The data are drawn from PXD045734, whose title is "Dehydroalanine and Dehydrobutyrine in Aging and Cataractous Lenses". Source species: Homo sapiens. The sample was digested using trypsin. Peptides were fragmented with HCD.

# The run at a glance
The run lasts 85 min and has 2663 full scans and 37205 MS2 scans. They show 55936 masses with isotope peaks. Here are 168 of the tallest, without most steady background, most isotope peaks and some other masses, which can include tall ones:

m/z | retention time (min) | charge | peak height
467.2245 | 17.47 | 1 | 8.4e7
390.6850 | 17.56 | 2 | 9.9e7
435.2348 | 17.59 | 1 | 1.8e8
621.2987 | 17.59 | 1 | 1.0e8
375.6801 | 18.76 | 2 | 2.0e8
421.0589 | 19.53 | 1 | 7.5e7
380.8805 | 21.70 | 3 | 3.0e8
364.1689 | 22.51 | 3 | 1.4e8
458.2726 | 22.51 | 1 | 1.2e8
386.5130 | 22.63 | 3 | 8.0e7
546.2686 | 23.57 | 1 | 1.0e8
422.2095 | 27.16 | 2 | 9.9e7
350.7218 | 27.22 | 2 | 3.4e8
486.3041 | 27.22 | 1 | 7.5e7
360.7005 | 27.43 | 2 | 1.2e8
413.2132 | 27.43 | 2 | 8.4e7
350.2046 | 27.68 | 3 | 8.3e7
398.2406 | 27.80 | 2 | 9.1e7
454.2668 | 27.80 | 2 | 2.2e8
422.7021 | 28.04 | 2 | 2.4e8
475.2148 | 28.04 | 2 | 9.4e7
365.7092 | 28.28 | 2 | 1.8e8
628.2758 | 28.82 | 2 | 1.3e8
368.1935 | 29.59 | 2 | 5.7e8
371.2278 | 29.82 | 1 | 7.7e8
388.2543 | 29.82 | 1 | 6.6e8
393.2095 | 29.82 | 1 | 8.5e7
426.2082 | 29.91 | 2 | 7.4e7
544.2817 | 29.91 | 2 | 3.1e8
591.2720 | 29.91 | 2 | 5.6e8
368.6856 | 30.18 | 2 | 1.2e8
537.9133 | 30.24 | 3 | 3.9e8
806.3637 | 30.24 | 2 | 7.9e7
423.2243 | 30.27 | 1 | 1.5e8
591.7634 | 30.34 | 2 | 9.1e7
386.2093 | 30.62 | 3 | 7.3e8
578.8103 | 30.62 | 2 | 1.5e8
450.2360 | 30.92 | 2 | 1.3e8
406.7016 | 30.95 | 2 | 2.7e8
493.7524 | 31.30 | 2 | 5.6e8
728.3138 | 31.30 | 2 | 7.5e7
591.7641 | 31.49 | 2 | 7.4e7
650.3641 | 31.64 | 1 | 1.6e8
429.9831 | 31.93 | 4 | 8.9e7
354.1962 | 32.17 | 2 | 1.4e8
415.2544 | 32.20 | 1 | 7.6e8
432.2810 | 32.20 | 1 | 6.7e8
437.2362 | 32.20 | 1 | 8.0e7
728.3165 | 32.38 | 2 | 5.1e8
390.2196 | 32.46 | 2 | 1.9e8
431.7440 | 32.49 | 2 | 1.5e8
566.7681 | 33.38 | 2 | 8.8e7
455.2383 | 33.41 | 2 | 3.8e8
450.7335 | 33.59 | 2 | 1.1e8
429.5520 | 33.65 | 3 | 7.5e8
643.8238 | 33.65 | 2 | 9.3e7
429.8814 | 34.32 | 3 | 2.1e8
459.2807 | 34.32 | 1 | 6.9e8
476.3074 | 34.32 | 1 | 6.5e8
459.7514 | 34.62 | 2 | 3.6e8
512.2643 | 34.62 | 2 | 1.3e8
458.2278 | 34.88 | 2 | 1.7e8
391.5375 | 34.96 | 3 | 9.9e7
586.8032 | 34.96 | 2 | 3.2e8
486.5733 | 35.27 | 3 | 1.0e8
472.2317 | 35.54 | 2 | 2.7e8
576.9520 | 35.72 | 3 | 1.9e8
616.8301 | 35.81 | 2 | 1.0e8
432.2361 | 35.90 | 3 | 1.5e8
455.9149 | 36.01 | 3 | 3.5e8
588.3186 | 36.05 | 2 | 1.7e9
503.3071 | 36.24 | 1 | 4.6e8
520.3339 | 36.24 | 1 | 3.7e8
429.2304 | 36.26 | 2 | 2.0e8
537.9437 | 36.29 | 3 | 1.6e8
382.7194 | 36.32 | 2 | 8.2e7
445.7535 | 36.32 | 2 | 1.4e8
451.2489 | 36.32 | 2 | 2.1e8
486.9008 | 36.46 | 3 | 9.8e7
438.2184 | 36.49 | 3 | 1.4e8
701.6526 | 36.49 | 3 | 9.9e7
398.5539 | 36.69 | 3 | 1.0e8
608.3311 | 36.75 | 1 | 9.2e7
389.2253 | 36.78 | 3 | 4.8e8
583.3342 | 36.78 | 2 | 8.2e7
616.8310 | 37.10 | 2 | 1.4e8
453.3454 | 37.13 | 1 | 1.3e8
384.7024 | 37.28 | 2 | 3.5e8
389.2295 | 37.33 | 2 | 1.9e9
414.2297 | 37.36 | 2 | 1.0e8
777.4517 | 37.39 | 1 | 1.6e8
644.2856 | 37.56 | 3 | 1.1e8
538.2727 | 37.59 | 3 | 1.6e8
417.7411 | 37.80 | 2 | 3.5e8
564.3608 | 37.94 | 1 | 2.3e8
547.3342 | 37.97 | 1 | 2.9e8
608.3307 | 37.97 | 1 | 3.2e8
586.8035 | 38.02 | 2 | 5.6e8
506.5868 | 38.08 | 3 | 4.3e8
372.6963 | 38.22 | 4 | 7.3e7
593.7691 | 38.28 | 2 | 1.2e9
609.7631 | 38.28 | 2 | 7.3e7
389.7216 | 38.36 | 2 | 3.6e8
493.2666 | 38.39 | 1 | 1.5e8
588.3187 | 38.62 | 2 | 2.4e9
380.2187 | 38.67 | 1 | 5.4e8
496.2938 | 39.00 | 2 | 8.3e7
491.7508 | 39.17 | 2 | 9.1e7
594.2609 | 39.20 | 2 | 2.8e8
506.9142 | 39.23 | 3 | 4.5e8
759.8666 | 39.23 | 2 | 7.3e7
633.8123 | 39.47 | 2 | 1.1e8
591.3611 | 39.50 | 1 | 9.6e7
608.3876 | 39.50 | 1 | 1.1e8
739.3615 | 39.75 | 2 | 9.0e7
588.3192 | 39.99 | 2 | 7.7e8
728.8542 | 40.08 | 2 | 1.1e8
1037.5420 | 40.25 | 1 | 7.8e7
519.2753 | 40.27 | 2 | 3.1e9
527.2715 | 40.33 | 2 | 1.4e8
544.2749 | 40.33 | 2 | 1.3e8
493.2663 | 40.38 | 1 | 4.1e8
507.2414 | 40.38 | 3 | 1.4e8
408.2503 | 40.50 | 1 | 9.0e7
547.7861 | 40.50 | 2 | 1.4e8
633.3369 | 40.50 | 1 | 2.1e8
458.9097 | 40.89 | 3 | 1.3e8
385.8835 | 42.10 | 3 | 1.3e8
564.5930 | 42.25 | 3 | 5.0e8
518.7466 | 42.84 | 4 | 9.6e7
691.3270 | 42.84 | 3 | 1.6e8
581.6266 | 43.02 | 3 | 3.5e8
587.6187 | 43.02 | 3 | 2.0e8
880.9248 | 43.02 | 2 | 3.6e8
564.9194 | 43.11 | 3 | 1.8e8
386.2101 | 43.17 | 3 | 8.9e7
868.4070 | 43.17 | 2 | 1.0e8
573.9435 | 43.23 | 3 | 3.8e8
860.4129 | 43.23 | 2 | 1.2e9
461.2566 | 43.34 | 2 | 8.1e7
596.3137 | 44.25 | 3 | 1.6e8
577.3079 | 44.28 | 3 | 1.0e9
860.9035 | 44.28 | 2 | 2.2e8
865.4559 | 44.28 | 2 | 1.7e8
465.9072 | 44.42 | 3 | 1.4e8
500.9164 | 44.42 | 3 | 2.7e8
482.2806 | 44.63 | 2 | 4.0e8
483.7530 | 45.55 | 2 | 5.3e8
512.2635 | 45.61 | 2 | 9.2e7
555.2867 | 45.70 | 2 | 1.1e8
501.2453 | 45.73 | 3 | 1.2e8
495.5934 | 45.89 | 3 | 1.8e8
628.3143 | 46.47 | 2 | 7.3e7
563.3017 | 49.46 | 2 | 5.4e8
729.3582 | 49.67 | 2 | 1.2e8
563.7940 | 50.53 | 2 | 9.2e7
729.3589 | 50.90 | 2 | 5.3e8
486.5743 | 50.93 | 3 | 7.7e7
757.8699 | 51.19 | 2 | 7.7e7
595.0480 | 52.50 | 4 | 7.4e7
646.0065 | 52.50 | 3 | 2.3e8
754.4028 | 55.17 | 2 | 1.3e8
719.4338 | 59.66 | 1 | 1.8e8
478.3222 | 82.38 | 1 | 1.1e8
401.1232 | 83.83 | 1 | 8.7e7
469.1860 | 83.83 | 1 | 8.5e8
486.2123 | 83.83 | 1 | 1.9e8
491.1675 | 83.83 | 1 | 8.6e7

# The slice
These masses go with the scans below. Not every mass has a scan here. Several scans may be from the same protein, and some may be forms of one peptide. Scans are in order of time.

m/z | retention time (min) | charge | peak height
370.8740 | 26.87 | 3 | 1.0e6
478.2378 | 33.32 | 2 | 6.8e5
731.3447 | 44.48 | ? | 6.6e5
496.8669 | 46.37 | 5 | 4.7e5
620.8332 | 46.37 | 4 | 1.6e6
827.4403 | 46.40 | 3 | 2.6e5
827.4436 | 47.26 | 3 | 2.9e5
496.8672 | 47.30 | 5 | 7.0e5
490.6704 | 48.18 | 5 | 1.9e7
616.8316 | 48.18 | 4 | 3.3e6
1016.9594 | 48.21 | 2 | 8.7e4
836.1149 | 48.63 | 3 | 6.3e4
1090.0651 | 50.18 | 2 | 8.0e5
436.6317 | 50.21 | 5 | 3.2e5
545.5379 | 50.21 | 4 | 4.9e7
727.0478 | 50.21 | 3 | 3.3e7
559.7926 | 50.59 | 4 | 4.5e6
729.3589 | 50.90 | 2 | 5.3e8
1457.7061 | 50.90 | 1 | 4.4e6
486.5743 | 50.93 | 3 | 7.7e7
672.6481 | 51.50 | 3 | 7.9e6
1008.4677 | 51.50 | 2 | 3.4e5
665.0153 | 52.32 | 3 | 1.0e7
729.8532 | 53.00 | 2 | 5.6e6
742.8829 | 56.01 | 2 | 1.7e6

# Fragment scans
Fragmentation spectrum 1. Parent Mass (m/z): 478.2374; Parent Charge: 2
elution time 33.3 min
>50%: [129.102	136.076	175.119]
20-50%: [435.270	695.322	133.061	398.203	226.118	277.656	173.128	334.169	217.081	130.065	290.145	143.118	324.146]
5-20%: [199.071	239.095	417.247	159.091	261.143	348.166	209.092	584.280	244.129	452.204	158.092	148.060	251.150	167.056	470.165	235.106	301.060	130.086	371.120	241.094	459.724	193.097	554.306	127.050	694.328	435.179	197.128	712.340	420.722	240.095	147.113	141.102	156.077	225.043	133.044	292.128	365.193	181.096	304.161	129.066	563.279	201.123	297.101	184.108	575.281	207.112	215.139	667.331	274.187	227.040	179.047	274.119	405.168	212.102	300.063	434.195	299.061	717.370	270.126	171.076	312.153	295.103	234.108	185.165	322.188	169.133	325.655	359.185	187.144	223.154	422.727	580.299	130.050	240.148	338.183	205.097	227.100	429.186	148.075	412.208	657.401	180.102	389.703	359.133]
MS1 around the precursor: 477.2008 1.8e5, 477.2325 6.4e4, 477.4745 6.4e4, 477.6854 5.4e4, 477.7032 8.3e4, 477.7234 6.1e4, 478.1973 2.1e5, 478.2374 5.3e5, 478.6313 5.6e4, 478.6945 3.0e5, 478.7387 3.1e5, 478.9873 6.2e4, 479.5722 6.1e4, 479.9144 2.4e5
Peaks accounted for:
y1	148.060
y2	261.143
y3	398.203
y4	584.280
y5	712.340
y6^2+	420.722
b2	244.129
b5	695.322
b5^2+	348.166
y1-18	130.050
y5-18	694.328
y6-17^2+	412.208
b2-18	226.118
b2-17	227.100
a5	667.331
Imm-W	159.091
Assignment: DKQWHLE [99%]

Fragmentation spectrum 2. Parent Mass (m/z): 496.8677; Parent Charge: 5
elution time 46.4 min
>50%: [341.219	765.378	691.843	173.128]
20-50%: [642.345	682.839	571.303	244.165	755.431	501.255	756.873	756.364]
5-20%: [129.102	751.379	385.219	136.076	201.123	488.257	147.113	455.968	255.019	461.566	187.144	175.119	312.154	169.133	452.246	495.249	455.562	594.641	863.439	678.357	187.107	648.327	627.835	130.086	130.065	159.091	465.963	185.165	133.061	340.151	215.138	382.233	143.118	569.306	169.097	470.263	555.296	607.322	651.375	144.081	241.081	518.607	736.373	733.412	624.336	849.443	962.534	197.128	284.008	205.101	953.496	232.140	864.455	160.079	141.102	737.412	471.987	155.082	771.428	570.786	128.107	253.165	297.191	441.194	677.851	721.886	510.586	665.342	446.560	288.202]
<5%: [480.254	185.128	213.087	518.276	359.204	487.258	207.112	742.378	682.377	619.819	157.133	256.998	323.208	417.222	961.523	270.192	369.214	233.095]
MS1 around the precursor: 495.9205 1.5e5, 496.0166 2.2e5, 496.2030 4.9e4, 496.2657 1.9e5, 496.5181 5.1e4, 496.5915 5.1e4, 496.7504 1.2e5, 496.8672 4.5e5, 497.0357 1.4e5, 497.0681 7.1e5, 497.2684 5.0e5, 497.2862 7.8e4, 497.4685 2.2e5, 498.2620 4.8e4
Peaks accounted for:
y1	147.113
y2	244.165
y3	341.219
y4	470.263
y5	571.303
y6	642.345
y7	755.431
b2	270.192
b3	385.219
b8^2+	555.296
b9^2+	619.819
b10^2+	648.327
b11^2+	691.843
b11^3+	461.566
b12^2+	765.378
b12^3+	510.586
b14^2+	863.439
y1-18	129.102
y1-17	130.086
y3-18	323.208
y4-18	452.246
y7-18	737.412
y7-18^2+	369.214
y13-17^2+	677.851
b2-17	253.165
b11-18^2+	682.839
internal-LA-28	157.133
internal-PV-28	169.133
internal-LA	185.128
internal-PV	197.128
Imm-W	159.091
Assignment: LRDKQW(diox)HLEGSFPVLATEPPK [85%] / something unlisted [15%]

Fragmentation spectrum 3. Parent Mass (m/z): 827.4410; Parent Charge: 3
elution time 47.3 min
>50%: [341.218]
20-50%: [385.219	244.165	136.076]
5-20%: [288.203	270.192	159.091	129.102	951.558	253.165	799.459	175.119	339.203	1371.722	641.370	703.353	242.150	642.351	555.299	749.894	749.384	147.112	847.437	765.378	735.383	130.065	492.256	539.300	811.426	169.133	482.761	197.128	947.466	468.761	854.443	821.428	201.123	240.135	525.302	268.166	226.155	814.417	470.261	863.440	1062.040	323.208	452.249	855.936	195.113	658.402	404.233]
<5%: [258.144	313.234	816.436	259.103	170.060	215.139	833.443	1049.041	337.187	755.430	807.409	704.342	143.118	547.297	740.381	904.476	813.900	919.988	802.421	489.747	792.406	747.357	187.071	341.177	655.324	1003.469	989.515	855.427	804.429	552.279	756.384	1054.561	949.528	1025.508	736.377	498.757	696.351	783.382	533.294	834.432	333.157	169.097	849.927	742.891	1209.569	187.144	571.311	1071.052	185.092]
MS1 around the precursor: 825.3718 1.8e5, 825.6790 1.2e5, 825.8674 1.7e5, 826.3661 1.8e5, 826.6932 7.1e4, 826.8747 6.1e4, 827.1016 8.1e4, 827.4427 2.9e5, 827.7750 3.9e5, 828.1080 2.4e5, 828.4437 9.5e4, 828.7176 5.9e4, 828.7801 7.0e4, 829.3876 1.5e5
Same neutral mass as scan 2, in a different charge state. Shared peaks include scan 2's b14^2+, y1, y2, y3, y4, y5, y6 and y7.
Peaks accounted for:
y1	147.112
y2	244.165
y3	341.218
y4	470.261
y5	571.311
y6	642.351
y7	755.430
y9	951.558
y13	1371.722
y14^2+	742.891
y15^2+	811.426
b2	270.192
b3	385.219
b5	641.370
b7^2+	498.757
b8^2+	555.299
b12^2+	765.378
b13^2+	813.900
b14^2+	863.440
b15^2+	919.988
y1-18	129.102
y2-18	226.155
y3-18	323.208
y4-18	452.249
y15-18^2+	802.421
b2-17	253.165
b7-18^2+	489.747
b12-18^2+	756.384
b14-18^2+	854.443
b18-17^2+	1062.040
precursor-18^3+	821.428
internal-PV-28	169.133
internal-EG	187.071
internal-PP	195.113
internal-PV	197.128
Imm-W	159.091
Assignment: LRDKQW(diox)HLEGSFPVLATEPPK [85%] / something unlisted [15%]

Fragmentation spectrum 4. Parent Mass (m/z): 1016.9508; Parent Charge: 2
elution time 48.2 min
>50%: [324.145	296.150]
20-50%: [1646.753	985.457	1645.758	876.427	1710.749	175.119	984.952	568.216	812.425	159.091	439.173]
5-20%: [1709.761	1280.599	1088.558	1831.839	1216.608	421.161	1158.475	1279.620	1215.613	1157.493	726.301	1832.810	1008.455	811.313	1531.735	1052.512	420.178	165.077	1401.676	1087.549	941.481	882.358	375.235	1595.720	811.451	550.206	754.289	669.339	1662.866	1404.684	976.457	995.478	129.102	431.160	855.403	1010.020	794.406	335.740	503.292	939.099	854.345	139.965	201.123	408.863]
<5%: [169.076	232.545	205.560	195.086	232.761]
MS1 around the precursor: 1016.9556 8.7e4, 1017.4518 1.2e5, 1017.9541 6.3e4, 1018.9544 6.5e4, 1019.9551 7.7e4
Peaks accounted for:
y1	175.119
y3	375.235
y4	503.292
y7	876.427
y11	1279.620
y14	1709.761
b2	324.145
b3	439.173
b4	568.216
b5	754.289
b6	811.313
b7	882.358
b9	1157.493
y7-64	812.425
y9-64	1087.549
y11-64	1215.613
y14-64	1645.758
y15-64	1831.839
b3-18	421.161
b4-18	550.206
a2	296.150
a5	726.301
precursor-64^2+	984.952
precursor-17^2+	1008.455
internal-SL	201.123
internal-WN(deam)E	431.160
Imm-W	159.091
precursor-64^2+ isotope	985.457
y11-64 isotope	1216.608
y14-64 isotope	1646.753
Assignment: HWN(deam)EWGAFQPQ(deam)M(ox)QSLR [70%] / HWN(deam)EWGAFQP(ox)Q(deam)MQSLR [15%] / HWN(deam)EWGAFQPQM(ox)Q(deam)SLR [10%]
The fragments leave the site open.

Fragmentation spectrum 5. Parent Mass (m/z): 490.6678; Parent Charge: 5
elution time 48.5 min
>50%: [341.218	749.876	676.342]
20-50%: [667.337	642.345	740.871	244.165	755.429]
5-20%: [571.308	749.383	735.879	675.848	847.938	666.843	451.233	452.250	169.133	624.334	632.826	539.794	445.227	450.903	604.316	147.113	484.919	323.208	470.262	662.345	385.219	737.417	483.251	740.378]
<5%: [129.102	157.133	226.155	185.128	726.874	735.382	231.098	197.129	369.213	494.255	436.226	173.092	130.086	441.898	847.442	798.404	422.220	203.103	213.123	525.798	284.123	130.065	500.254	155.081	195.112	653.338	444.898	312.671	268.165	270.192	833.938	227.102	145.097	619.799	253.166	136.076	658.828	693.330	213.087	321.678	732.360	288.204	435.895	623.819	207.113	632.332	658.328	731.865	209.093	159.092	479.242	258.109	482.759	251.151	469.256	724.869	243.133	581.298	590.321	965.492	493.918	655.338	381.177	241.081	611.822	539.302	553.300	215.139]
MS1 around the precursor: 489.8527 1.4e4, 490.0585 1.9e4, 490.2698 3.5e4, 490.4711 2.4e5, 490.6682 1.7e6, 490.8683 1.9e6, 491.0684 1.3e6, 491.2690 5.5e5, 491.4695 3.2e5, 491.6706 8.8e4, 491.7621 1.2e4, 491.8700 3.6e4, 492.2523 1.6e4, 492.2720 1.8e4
Relative to scan 3, the neutral mass is about 31.00 Da lighter. Shared peaks include that scan's b2, b3, y1, y2, y3, y4, y5 and y7. Moved by the same mass, divided by the ion's charge: that scan's b7^2+ to 483.251, b8^2+ to 539.794, b12^2+ to 749.876, b13^2+ to 798.404, b14^2+ to 847.938.
Peaks accounted for:
y1	147.113
y2	244.165
y3	341.218
y4	470.262
y5	571.308
y7	755.429
b2	270.192
b3	385.219
b5^2+	321.678
b7	965.492
b7^2+	483.251
b8^2+	539.794
b9^2+	604.316
b10^2+	632.826
b10^3+	422.220
b11^2+	676.342
b11^3+	451.233
b12^2+	749.876
b12^3+	500.254
b13^2+	798.404
b14^2+	847.938
y1-18	129.102
y1-17	130.086
y2-18	226.155
y3-18	323.208
y4-18	452.250
y5-18	553.300
y7-18	737.417
y7-18^2+	369.213
b2-17	253.166
b10-18^2+	623.819
b11-18^2+	667.337
b12-18^2+	740.871
internal-AT-28	145.097
internal-AT-18	155.081
internal-LA-28	157.133
internal-PV-28	169.133
internal-AT	173.092
internal-LA	185.128
internal-PP	195.112
internal-PV	197.129
internal-TE-28	203.103
internal-EP-18	209.093
internal-TE-18	213.087
internal-LE-28	215.139
internal-EP	227.102
internal-TE	231.098
internal-LE	243.133
internal-HL	251.151
Imm-W	159.092
Assignment: LRDKQ(deam)WHLEGSFPVLATEPPK [95%]

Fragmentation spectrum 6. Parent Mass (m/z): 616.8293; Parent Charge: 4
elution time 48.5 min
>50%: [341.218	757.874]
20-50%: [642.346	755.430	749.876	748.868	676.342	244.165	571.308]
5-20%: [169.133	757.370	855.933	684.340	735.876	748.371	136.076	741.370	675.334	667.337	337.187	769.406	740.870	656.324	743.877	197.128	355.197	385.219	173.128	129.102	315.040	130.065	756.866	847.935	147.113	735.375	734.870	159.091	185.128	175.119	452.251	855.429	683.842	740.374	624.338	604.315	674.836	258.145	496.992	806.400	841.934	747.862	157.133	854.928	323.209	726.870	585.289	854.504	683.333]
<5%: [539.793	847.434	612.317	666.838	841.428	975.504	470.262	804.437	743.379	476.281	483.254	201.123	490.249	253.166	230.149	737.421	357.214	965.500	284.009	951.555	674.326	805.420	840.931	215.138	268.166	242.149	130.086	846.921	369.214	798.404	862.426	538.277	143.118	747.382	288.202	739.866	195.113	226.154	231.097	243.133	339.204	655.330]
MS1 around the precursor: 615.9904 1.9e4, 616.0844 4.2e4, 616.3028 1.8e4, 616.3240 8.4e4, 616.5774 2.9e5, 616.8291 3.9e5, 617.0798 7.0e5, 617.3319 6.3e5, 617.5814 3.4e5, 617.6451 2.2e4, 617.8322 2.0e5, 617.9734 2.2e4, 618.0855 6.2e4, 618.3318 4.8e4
Peaks accounted for:
y1	147.113
y2	244.165
y3	341.218
y4	470.262
y5	571.308
y6	642.346
y7	755.430
y8	854.504
y9	951.555
y9^2+	476.281
b3	385.219
b11^2+	683.842
b12^2+	757.370
b14^2+	855.429
y1-18	129.102
y1-17	130.086
y2-18	226.154
y3-18	323.209
y4-18	452.251
y7-18	737.421
y7-18^2+	369.214
b2-17	253.166
b5-17	624.338
b11-18^2+	674.836
b11-17^2+	675.334
b12-18^2+	748.371
b12-17^2+	748.868
b14-17^2+	846.921
internal-LA-28	157.133
internal-PV-28	169.133
internal-LA	185.128
internal-PP	195.113
internal-PV	197.128
internal-LE-28	215.138
internal-TE	231.097
internal-LE	243.133
Imm-W	159.091
Assignment: LRDKQW(ox)HLEGSFPVLATEPPK [35%] / LRDKQWH(ox)LEGSFPVLATEPPK [35%] / something unlisted [30%]
The fragments leave the site open.

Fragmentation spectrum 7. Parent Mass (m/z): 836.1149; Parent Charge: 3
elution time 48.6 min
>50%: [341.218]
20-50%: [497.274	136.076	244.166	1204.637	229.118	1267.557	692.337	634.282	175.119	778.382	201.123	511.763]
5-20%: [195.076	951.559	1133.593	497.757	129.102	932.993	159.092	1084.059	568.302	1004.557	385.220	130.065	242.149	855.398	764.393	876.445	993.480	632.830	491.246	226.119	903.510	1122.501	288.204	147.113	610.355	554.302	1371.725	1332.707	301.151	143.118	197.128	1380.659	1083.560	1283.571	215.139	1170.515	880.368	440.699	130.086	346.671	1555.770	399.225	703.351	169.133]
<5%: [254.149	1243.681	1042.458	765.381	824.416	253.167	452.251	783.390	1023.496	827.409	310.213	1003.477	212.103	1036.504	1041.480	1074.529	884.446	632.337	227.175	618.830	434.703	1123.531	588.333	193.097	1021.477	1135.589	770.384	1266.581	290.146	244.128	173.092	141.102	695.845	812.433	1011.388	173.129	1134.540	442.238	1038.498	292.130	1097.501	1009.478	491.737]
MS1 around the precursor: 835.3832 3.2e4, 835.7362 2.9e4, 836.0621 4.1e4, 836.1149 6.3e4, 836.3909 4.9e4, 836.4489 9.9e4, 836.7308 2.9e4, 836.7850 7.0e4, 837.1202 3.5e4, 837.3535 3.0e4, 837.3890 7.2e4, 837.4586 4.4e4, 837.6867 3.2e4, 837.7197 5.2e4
Against scan 2, this peptide measures about 26.02 Da heavier. The peaks in common include that scan's b3, y1, y2 and y3. Moved by the same mass, divided by the ion's charge: that scan's b8^2+ to 568.302, b9^2+ to 632.830, b12^2+ to 778.382, b14^2+ to 876.445.
Peaks accounted for:
y1	147.113
y2	244.166
y3	341.218
y9	951.559
y13	1371.725
b3	385.220
b7^2+	511.763
b8	1135.589
b8^2+	568.302
b9^2+	632.830
b12	1555.770
b12^2+	778.382
b14^2+	876.445
b15^2+	932.993
b18^2+	1083.560
y1-18	129.102
y1-17	130.086
y4-18	452.251
b2-17	253.167
b4-17	554.302
b11-18^2+	695.845
b18-18^2+	1074.529
internal-GSF	292.130
internal-PVL	310.213
Imm-W	159.092
b18^2+ isotope	1084.059
Assignment: LRDK(cm)QWHLEGSFPVLATEPPK [70%] / something unlisted [30%]

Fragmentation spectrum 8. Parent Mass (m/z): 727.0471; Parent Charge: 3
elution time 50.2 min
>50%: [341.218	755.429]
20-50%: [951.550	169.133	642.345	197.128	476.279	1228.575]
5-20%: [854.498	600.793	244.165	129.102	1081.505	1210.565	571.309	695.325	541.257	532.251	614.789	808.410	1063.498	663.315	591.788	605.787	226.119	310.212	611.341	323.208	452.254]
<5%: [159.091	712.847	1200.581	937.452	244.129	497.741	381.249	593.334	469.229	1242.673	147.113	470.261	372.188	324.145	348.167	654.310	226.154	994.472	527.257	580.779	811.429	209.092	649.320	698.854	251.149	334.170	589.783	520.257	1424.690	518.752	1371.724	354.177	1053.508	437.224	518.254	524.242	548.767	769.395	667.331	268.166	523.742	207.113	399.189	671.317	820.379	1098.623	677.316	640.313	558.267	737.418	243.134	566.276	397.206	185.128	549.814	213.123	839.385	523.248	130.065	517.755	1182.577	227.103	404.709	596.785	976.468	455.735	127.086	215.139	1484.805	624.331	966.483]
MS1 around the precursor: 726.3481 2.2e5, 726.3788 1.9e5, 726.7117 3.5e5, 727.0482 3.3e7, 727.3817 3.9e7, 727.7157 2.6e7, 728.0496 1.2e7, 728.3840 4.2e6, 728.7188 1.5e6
Relative to scan 1, the neutral mass is about 1223.66 Da heavier. The peaks in common include that scan's b2, b5 and b5^2+. Shifted by that mass: scan 1's y1 to 1371.724 (y13 here), y2 to 1484.805 (y14 here).
Peaks accounted for:
y1	147.113
y2	244.165
y3	341.218
y4	470.261
y5	571.309
y6	642.345
y7	755.429
y8	854.498
y9	951.550
y9^2+	476.279
y10	1098.623
y10^2+	549.814
y11^2+	593.334
y12	1242.673
y13	1371.724
y14	1484.805
y15^2+	811.429
b2	244.129
b3	372.188
b4	558.267
b5	695.325
b5^2+	348.167
b6	808.410
b6^2+	404.709
b7	937.452
b7^2+	469.229
b8	994.472
b8^2+	497.741
b9	1081.505
b9^2+	541.257
b10	1228.575
b10^2+	614.789
b11^2+	663.315
b12	1424.690
b12^2+	712.847
b13^2+	769.395
y1-18	129.102
y2-18	226.154
y3-18	323.208
y4-18	452.254
y6-18	624.331
y7-18	737.418
b2-18	226.119
b2-17	227.103
b3-18	354.177
b5-18	677.316
b8-18	976.468
b9-18	1063.498
b9-18^2+	532.251
b10-18	1210.565
b10-18^2+	605.787
b11-18^2+	654.310
a5	667.331
a8	966.483
a9	1053.508
a10	1200.581
internal-PV-28	169.133
internal-LA	185.128
internal-PV	197.128
internal-LE-28	215.139
internal-LE	243.134
internal-HL	251.149
internal-PVL	310.212
internal-WH	324.145
internal-PVLA	381.249
internal-ATEP	399.189
internal-WHLE	566.276
internal-PVLATE	611.341
Imm-W	159.091
Assignment: DKQWHLEGSFPVLATEPPK [99%]

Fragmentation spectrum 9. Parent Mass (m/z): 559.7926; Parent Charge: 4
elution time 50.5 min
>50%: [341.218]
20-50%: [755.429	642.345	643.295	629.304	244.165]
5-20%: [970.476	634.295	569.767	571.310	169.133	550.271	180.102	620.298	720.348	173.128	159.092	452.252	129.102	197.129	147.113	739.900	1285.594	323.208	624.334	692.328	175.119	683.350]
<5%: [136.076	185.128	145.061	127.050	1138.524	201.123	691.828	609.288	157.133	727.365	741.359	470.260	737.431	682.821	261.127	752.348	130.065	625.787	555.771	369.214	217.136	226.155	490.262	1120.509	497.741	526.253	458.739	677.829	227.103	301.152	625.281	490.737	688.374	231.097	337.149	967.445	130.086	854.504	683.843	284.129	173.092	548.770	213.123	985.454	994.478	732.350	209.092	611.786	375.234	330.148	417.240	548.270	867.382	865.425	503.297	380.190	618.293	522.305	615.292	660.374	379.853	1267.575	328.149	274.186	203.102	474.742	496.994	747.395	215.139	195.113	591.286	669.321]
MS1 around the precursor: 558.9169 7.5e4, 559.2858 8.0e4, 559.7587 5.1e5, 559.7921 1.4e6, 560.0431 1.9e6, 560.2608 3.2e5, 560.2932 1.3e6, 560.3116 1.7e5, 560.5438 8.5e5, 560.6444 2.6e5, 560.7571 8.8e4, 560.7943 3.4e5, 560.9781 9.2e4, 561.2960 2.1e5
Peaks accounted for:
y1	147.113
y2	244.165
y3	341.218
y4	470.260
y5	571.310
y6	642.345
y7	755.429
y8	854.504
b2	301.152
b4	615.292
b5	752.348
b6	865.425
b7	994.478
b7^2+	497.741
b8^2+	526.253
b9	1138.524
b9^2+	569.767
b10	1285.594
b10^2+	643.295
b11^2+	691.828
b12^2+	741.359
y1-18	129.102
y1-17	130.086
y2-18	226.155
y3-18	323.208
y4-18	452.252
y6-18	624.334
y7-18^2+	369.214
b9-18	1120.509
b10-18	1267.575
b10-18^2+	634.295
b11-18^2+	682.821
b12-18^2+	732.350
a1	145.061
internal-LA-28	157.133
internal-PV-28	169.133
internal-AT	173.092
internal-LA	185.128
internal-PP	195.113
internal-PV	197.129
internal-TE-28	203.102
internal-EP-18	209.092
internal-EP	227.103
internal-TE	231.097
internal-TEP	328.149
internal-HLE	380.190
Imm-W	159.092
b11^2+ isotope	692.328
Assignment: (cam)-DKQWHLEGSFPVLATEPPK [35%] / DK(cam)QWHLEGSFPVLATEPPK [30%] / D(cam)KQWHLEGSFPVLATEPPK [10%] / something unlisted [25%]
The fragments leave the site open.

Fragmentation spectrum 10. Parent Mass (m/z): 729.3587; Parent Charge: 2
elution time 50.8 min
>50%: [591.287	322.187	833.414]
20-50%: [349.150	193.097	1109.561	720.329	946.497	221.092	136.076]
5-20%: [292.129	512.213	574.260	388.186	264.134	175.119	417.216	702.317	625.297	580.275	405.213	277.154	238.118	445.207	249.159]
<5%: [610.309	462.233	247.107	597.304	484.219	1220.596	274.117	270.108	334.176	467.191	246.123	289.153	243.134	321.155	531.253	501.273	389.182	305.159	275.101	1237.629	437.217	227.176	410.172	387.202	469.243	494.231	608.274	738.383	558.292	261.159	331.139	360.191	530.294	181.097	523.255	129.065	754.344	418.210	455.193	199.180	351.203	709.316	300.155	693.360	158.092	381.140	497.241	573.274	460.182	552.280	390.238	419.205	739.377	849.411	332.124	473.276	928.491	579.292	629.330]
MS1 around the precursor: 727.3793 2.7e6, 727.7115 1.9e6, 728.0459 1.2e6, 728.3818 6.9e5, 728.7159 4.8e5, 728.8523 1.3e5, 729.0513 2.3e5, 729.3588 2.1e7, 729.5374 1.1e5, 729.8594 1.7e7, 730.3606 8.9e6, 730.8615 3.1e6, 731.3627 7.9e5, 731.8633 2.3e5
Peaks accounted for:
y1	175.119
y2	322.187
y3	437.217
y4	494.231
y5	591.287
y6	720.329
y7	833.414
y8	946.497
y9	1109.561
y10	1237.629
b2	221.092
b3	349.150
b4	512.213
b5	625.297
b6	738.383
y1-17	158.092
y2-17	305.159
y3-18	419.205
y5-18	573.274
y5-17	574.260
y6-18	702.317
y8-18	928.491
y10-17	1220.596
y10-18^2+	610.309
b3-18	331.139
b3-17	332.124
b5-17	608.274
b7-18	849.411
a2	193.097
a3	321.155
a4	484.219
a5	597.304
internal-LL-28	199.180
internal-LL	227.176
internal-LE	243.134
internal-YL-28	249.159
internal-YQ-28	264.134
internal-PGD	270.108
internal-YL	277.154
internal-YQ	292.129
internal-YLL	390.238
internal-QYL	405.213
internal-YQY	455.193
Imm-Y	136.076
Assignment: GYQYLLEPGDFR [99%]

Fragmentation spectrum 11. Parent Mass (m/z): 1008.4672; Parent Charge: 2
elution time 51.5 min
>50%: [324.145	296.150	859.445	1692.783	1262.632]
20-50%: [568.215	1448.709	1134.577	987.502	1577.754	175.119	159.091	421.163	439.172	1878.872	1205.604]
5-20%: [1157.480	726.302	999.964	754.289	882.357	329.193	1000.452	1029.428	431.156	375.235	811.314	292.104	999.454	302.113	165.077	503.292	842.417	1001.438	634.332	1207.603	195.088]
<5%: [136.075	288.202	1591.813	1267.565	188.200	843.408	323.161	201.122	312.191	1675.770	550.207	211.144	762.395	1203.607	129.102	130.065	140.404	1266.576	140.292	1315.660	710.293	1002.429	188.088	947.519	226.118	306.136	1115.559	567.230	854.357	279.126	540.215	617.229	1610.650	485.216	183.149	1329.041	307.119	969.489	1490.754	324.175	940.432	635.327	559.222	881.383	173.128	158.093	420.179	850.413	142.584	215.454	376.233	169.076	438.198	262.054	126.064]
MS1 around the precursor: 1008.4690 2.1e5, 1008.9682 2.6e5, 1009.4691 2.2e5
Peaks accounted for:
y1	175.119
y2	288.202
y3	375.235
y4	503.292
y5	634.332
y6	762.395
y7	859.445
y8	987.502
y9	1134.577
y10	1205.604
y11	1262.632
y12	1448.709
y13	1577.754
y14	1692.783
y15	1878.872
b2	324.145
b3	439.172
b4	568.215
b5	754.289
b6	811.314
b7	882.357
b8	1029.428
b9	1157.480
y1-17	158.093
y7-17	842.417
y8-18	969.489
y14-17	1675.770
b2-18	306.136
b3-18	421.163
b4-18	550.207
a2	296.150
a5	726.302
a7	854.357
precursor-18^2+	999.454
internal-SL-28	173.128
internal-SL	201.122
internal-QP	226.118
internal-WN(deam)	302.113
internal-WN(deam)E	431.156
internal-QPQM	485.216
Imm-W	159.091
precursor-18^2+ isotope	999.964
Assignment: HWN(deam)EWGAFQPQMQSLR [99%]

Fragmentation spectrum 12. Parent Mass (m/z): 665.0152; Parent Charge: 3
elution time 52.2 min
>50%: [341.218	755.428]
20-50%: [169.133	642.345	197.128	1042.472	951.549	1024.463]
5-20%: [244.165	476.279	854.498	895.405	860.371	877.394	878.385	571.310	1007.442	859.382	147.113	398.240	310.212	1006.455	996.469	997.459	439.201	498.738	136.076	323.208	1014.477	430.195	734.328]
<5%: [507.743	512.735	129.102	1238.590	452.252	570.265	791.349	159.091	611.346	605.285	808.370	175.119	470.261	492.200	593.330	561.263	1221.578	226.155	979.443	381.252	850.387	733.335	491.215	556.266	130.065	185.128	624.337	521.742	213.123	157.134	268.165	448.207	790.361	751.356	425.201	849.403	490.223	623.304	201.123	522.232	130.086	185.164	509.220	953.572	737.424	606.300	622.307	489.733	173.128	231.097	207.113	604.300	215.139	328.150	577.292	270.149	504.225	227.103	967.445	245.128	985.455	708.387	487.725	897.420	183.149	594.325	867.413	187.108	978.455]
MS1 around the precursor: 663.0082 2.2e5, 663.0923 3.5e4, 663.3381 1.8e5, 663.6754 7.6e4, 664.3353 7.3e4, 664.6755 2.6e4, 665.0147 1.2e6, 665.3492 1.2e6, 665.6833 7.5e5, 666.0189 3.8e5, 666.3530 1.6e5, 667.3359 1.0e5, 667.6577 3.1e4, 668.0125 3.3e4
Compared with scan 8, this peptide measures about 186.10 Da lighter. The peaks in common include that scan's y4, y5, y6, y7, y8, y9, y9^2+ and y11^2+. Moved by the same mass: scan 8's b5 to 509.220 (b3 here), b6 to 622.307 (b4 here), b7 to 751.356 (b5 here), b8 to 808.370 (b6 here), b9 to 895.405 (b7 here).
Peaks accounted for:
y1	147.113
y2	244.165
y3	341.218
y4	470.261
y5	571.310
y6	642.345
y7	755.428
y8	854.498
y9	951.549
y9^2+	476.279
y11^2+	593.330
b3	509.220
b4	622.307
b5	751.356
b6	808.370
b7	895.405
b7^2+	448.207
b8	1042.472
b8^2+	521.742
b9^2+	570.265
b10	1238.590
y1-18	129.102
y1-17	130.086
y2-18	226.155
y3-18	323.208
y4-18	452.252
y6-18	624.337
y7-18	737.424
b3-18	491.215
b3-17	492.200
b4-18	604.300
b4-17	605.285
b5-18	733.335
b5-17	734.328
b6-18	790.361
b6-17	791.349
b7-18	877.394
b7-17	878.385
b7-18^2+	439.201
b8-18	1024.463
b8-18^2+	512.735
b9-18^2+	561.263
b10-17	1221.578
a7	867.413
a8	1014.477
internal-LA-28	157.134
internal-PV-28	169.133
internal-LA	185.128
internal-PV	197.128
internal-EP	227.103
internal-TE	231.097
internal-FP	245.128
internal-PVL	310.212
internal-TEP	328.150
internal-PVLA	381.252
internal-TEPP	425.201
Imm-W	159.091
Assignment: QWH(cam)LEGSFPVLATEPPK [50%] / (cam)-QWHLEGSFPVLATEPPK [20%] / something unlisted [30%]
The fragments leave the site open.

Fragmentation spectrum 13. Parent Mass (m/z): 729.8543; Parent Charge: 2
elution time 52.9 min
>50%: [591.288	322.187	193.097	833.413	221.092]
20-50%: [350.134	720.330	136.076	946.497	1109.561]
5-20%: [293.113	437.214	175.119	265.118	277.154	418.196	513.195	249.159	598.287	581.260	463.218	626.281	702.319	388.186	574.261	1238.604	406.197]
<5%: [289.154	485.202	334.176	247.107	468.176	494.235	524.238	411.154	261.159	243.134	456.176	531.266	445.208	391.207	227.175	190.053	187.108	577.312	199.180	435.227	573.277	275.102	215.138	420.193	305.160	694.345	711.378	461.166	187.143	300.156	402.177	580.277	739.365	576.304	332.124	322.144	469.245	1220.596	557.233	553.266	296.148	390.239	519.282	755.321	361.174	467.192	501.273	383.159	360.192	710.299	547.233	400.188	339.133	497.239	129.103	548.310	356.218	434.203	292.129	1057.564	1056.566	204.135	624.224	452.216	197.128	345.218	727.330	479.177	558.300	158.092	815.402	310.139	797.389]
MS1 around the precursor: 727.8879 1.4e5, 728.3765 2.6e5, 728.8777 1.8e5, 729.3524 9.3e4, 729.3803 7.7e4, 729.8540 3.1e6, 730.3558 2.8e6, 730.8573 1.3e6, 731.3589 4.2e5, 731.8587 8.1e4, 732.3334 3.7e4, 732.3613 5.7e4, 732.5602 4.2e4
Relative to scan 10, the neutral mass is about 0.99 Da heavier. Recurring here: that scan's y2, y3, y4, y5, y6, y7, y8 and y9. Moved by the same mass: that scan's b3 to 350.134, b4 to 513.195, b5 to 626.281, b6 to 739.365, y10 to 1238.604.
Peaks accounted for:
y1	175.119
y2	322.187
y3	437.214
y4	494.235
y5	591.288
y6	720.330
y7	833.413
y8	946.497
y9	1109.561
y10	1238.604
b2	221.092
b3	350.134
b4	513.195
b5	626.281
b6	739.365
y1-17	158.092
y2-17	305.160
y5-18	573.277
y5-17	574.261
y6-18	702.319
y7-18	815.402
y10-18	1220.596
b3-18	332.124
a2	193.097
a4	485.202
a5	598.287
internal-LL-28	199.180
internal-LE-28	215.138
internal-LL	227.175
internal-LE	243.134
internal-YL-28	249.159
internal-YQ(deam)-28	265.118
internal-YL	277.154
internal-YQ(deam)	293.113
internal-LLE	356.218
internal-YLL	390.239
internal-Q(deam)YL	406.197
internal-YQ(deam)Y	456.176
internal-Q(deam)YLL	519.282
Imm-Y	136.076
Assignment: GYQ(deam)YLLEPGDFR [99%]

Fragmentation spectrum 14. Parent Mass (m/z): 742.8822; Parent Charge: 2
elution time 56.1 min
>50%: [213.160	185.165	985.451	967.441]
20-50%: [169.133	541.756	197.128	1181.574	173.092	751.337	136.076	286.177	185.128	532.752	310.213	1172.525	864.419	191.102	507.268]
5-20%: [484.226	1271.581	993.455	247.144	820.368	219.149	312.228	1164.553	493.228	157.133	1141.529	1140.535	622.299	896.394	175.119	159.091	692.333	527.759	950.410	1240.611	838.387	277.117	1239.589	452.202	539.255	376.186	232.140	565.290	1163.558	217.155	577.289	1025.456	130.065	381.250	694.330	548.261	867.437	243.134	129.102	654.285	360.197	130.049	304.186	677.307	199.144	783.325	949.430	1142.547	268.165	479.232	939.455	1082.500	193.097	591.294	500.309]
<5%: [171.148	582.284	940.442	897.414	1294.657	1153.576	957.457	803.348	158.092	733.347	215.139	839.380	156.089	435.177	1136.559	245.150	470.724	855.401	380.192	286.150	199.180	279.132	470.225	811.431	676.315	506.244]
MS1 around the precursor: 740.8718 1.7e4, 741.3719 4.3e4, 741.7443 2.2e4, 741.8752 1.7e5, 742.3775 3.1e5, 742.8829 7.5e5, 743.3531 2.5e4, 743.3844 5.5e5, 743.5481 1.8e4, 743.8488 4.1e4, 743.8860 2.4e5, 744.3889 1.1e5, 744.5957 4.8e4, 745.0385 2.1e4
Peaks accounted for:
y2	191.102
y3	304.186
y5	500.309
b3	452.202
b4	565.290
b5	694.330
b6	751.337
b6^2+	376.186
b7	838.387
b8	985.451
b8^2+	493.228
b9	1082.500
b9^2+	541.756
b10	1181.574
b10^2+	591.294
b11	1294.657
y2-18	173.092
y3-18	286.177
b3-17	435.177
b4-17	548.261
b5-18	676.315
b5-17	677.307
b6-18	733.347
b7-18	820.368
b8-18	967.441
b8-18^2+	484.226
b9-18^2+	532.752
b10-18	1163.558
b10-17	1164.553
b10-18^2+	582.284
a8	957.457
a10	1153.576
internal-PVL	310.213
internal-HLE	380.192
internal-PVLA	381.250
Imm-W	159.091
Assignment: QWHLEGSFPVLAT [99%]

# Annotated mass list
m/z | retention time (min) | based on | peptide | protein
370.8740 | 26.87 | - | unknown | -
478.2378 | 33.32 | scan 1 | DKQWHLE | CRYBB1
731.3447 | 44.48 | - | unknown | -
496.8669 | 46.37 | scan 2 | LRDKQW(diox)HLEGSFPVLATEPPK | CRYBB1
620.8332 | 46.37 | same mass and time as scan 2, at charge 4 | LRDKQW(diox)HLEGSFPVLATEPPK | CRYBB1
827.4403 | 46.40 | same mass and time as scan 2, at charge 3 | LRDKQW(diox)HLEGSFPVLATEPPK | CRYBB1
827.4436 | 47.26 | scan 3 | LRDKQW(diox)HLEGSFPVLATEPPK | CRYBB1
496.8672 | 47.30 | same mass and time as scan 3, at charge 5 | LRDKQW(diox)HLEGSFPVLATEPPK | CRYBB1
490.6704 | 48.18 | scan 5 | LRDKQ(deam)WHLEGSFPVLATEPPK | CRYBB1
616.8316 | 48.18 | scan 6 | LRDKQW(ox)HLEGSFPVLATEPPK (only a guess) | CRYBB1, if the peptide is right
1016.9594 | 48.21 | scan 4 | HWN(deam)EWGAFQPQ(deam)M(ox)QSLR (site uncertain) | CRYBB1
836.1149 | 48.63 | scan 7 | LRDK(cm)QWHLEGSFPVLATEPPK (uncertain) | CRYBB1, if the peptide is right
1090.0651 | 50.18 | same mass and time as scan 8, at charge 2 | DKQWHLEGSFPVLATEPPK | CRYBB1
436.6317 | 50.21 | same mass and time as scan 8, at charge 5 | DKQWHLEGSFPVLATEPPK | CRYBB1
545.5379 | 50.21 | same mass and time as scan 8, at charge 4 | DKQWHLEGSFPVLATEPPK | CRYBB1
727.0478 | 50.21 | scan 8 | DKQWHLEGSFPVLATEPPK | CRYBB1
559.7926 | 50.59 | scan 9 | (cam)-DKQWHLEGSFPVLATEPPK (only a guess) | CRYBB1, if the peptide is right
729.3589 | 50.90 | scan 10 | GYQYLLEPGDFR | CRYBB1
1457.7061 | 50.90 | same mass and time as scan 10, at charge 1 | GYQYLLEPGDFR | CRYBB1
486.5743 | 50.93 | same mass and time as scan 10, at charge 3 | GYQYLLEPGDFR | CRYBB1
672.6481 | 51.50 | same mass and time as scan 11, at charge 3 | HWN(deam)EWGAFQPQMQSLR | CRYBB1
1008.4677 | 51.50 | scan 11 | HWN(deam)EWGAFQPQMQSLR | CRYBB1
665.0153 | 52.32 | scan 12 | QWH(cam)LEGSFPVLATEPPK (uncertain) | CRYBB1, if the peptide is right
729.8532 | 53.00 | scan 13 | GYQ(deam)YLLEPGDFR | CRYBB1
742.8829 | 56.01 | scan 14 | QWHLEGSFPVLAT | CRYBB1

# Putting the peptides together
- Scans 1, 2, 3, 4, 5, 8, 10, 11, 13 and 14: 6 peptides of Beta-crystallin B1 (CRYBB1, P53674). These scans cover residues 203-230 and 232-252 of its 252 residues. Scans 6, 7, 9 and 12 may belong here too.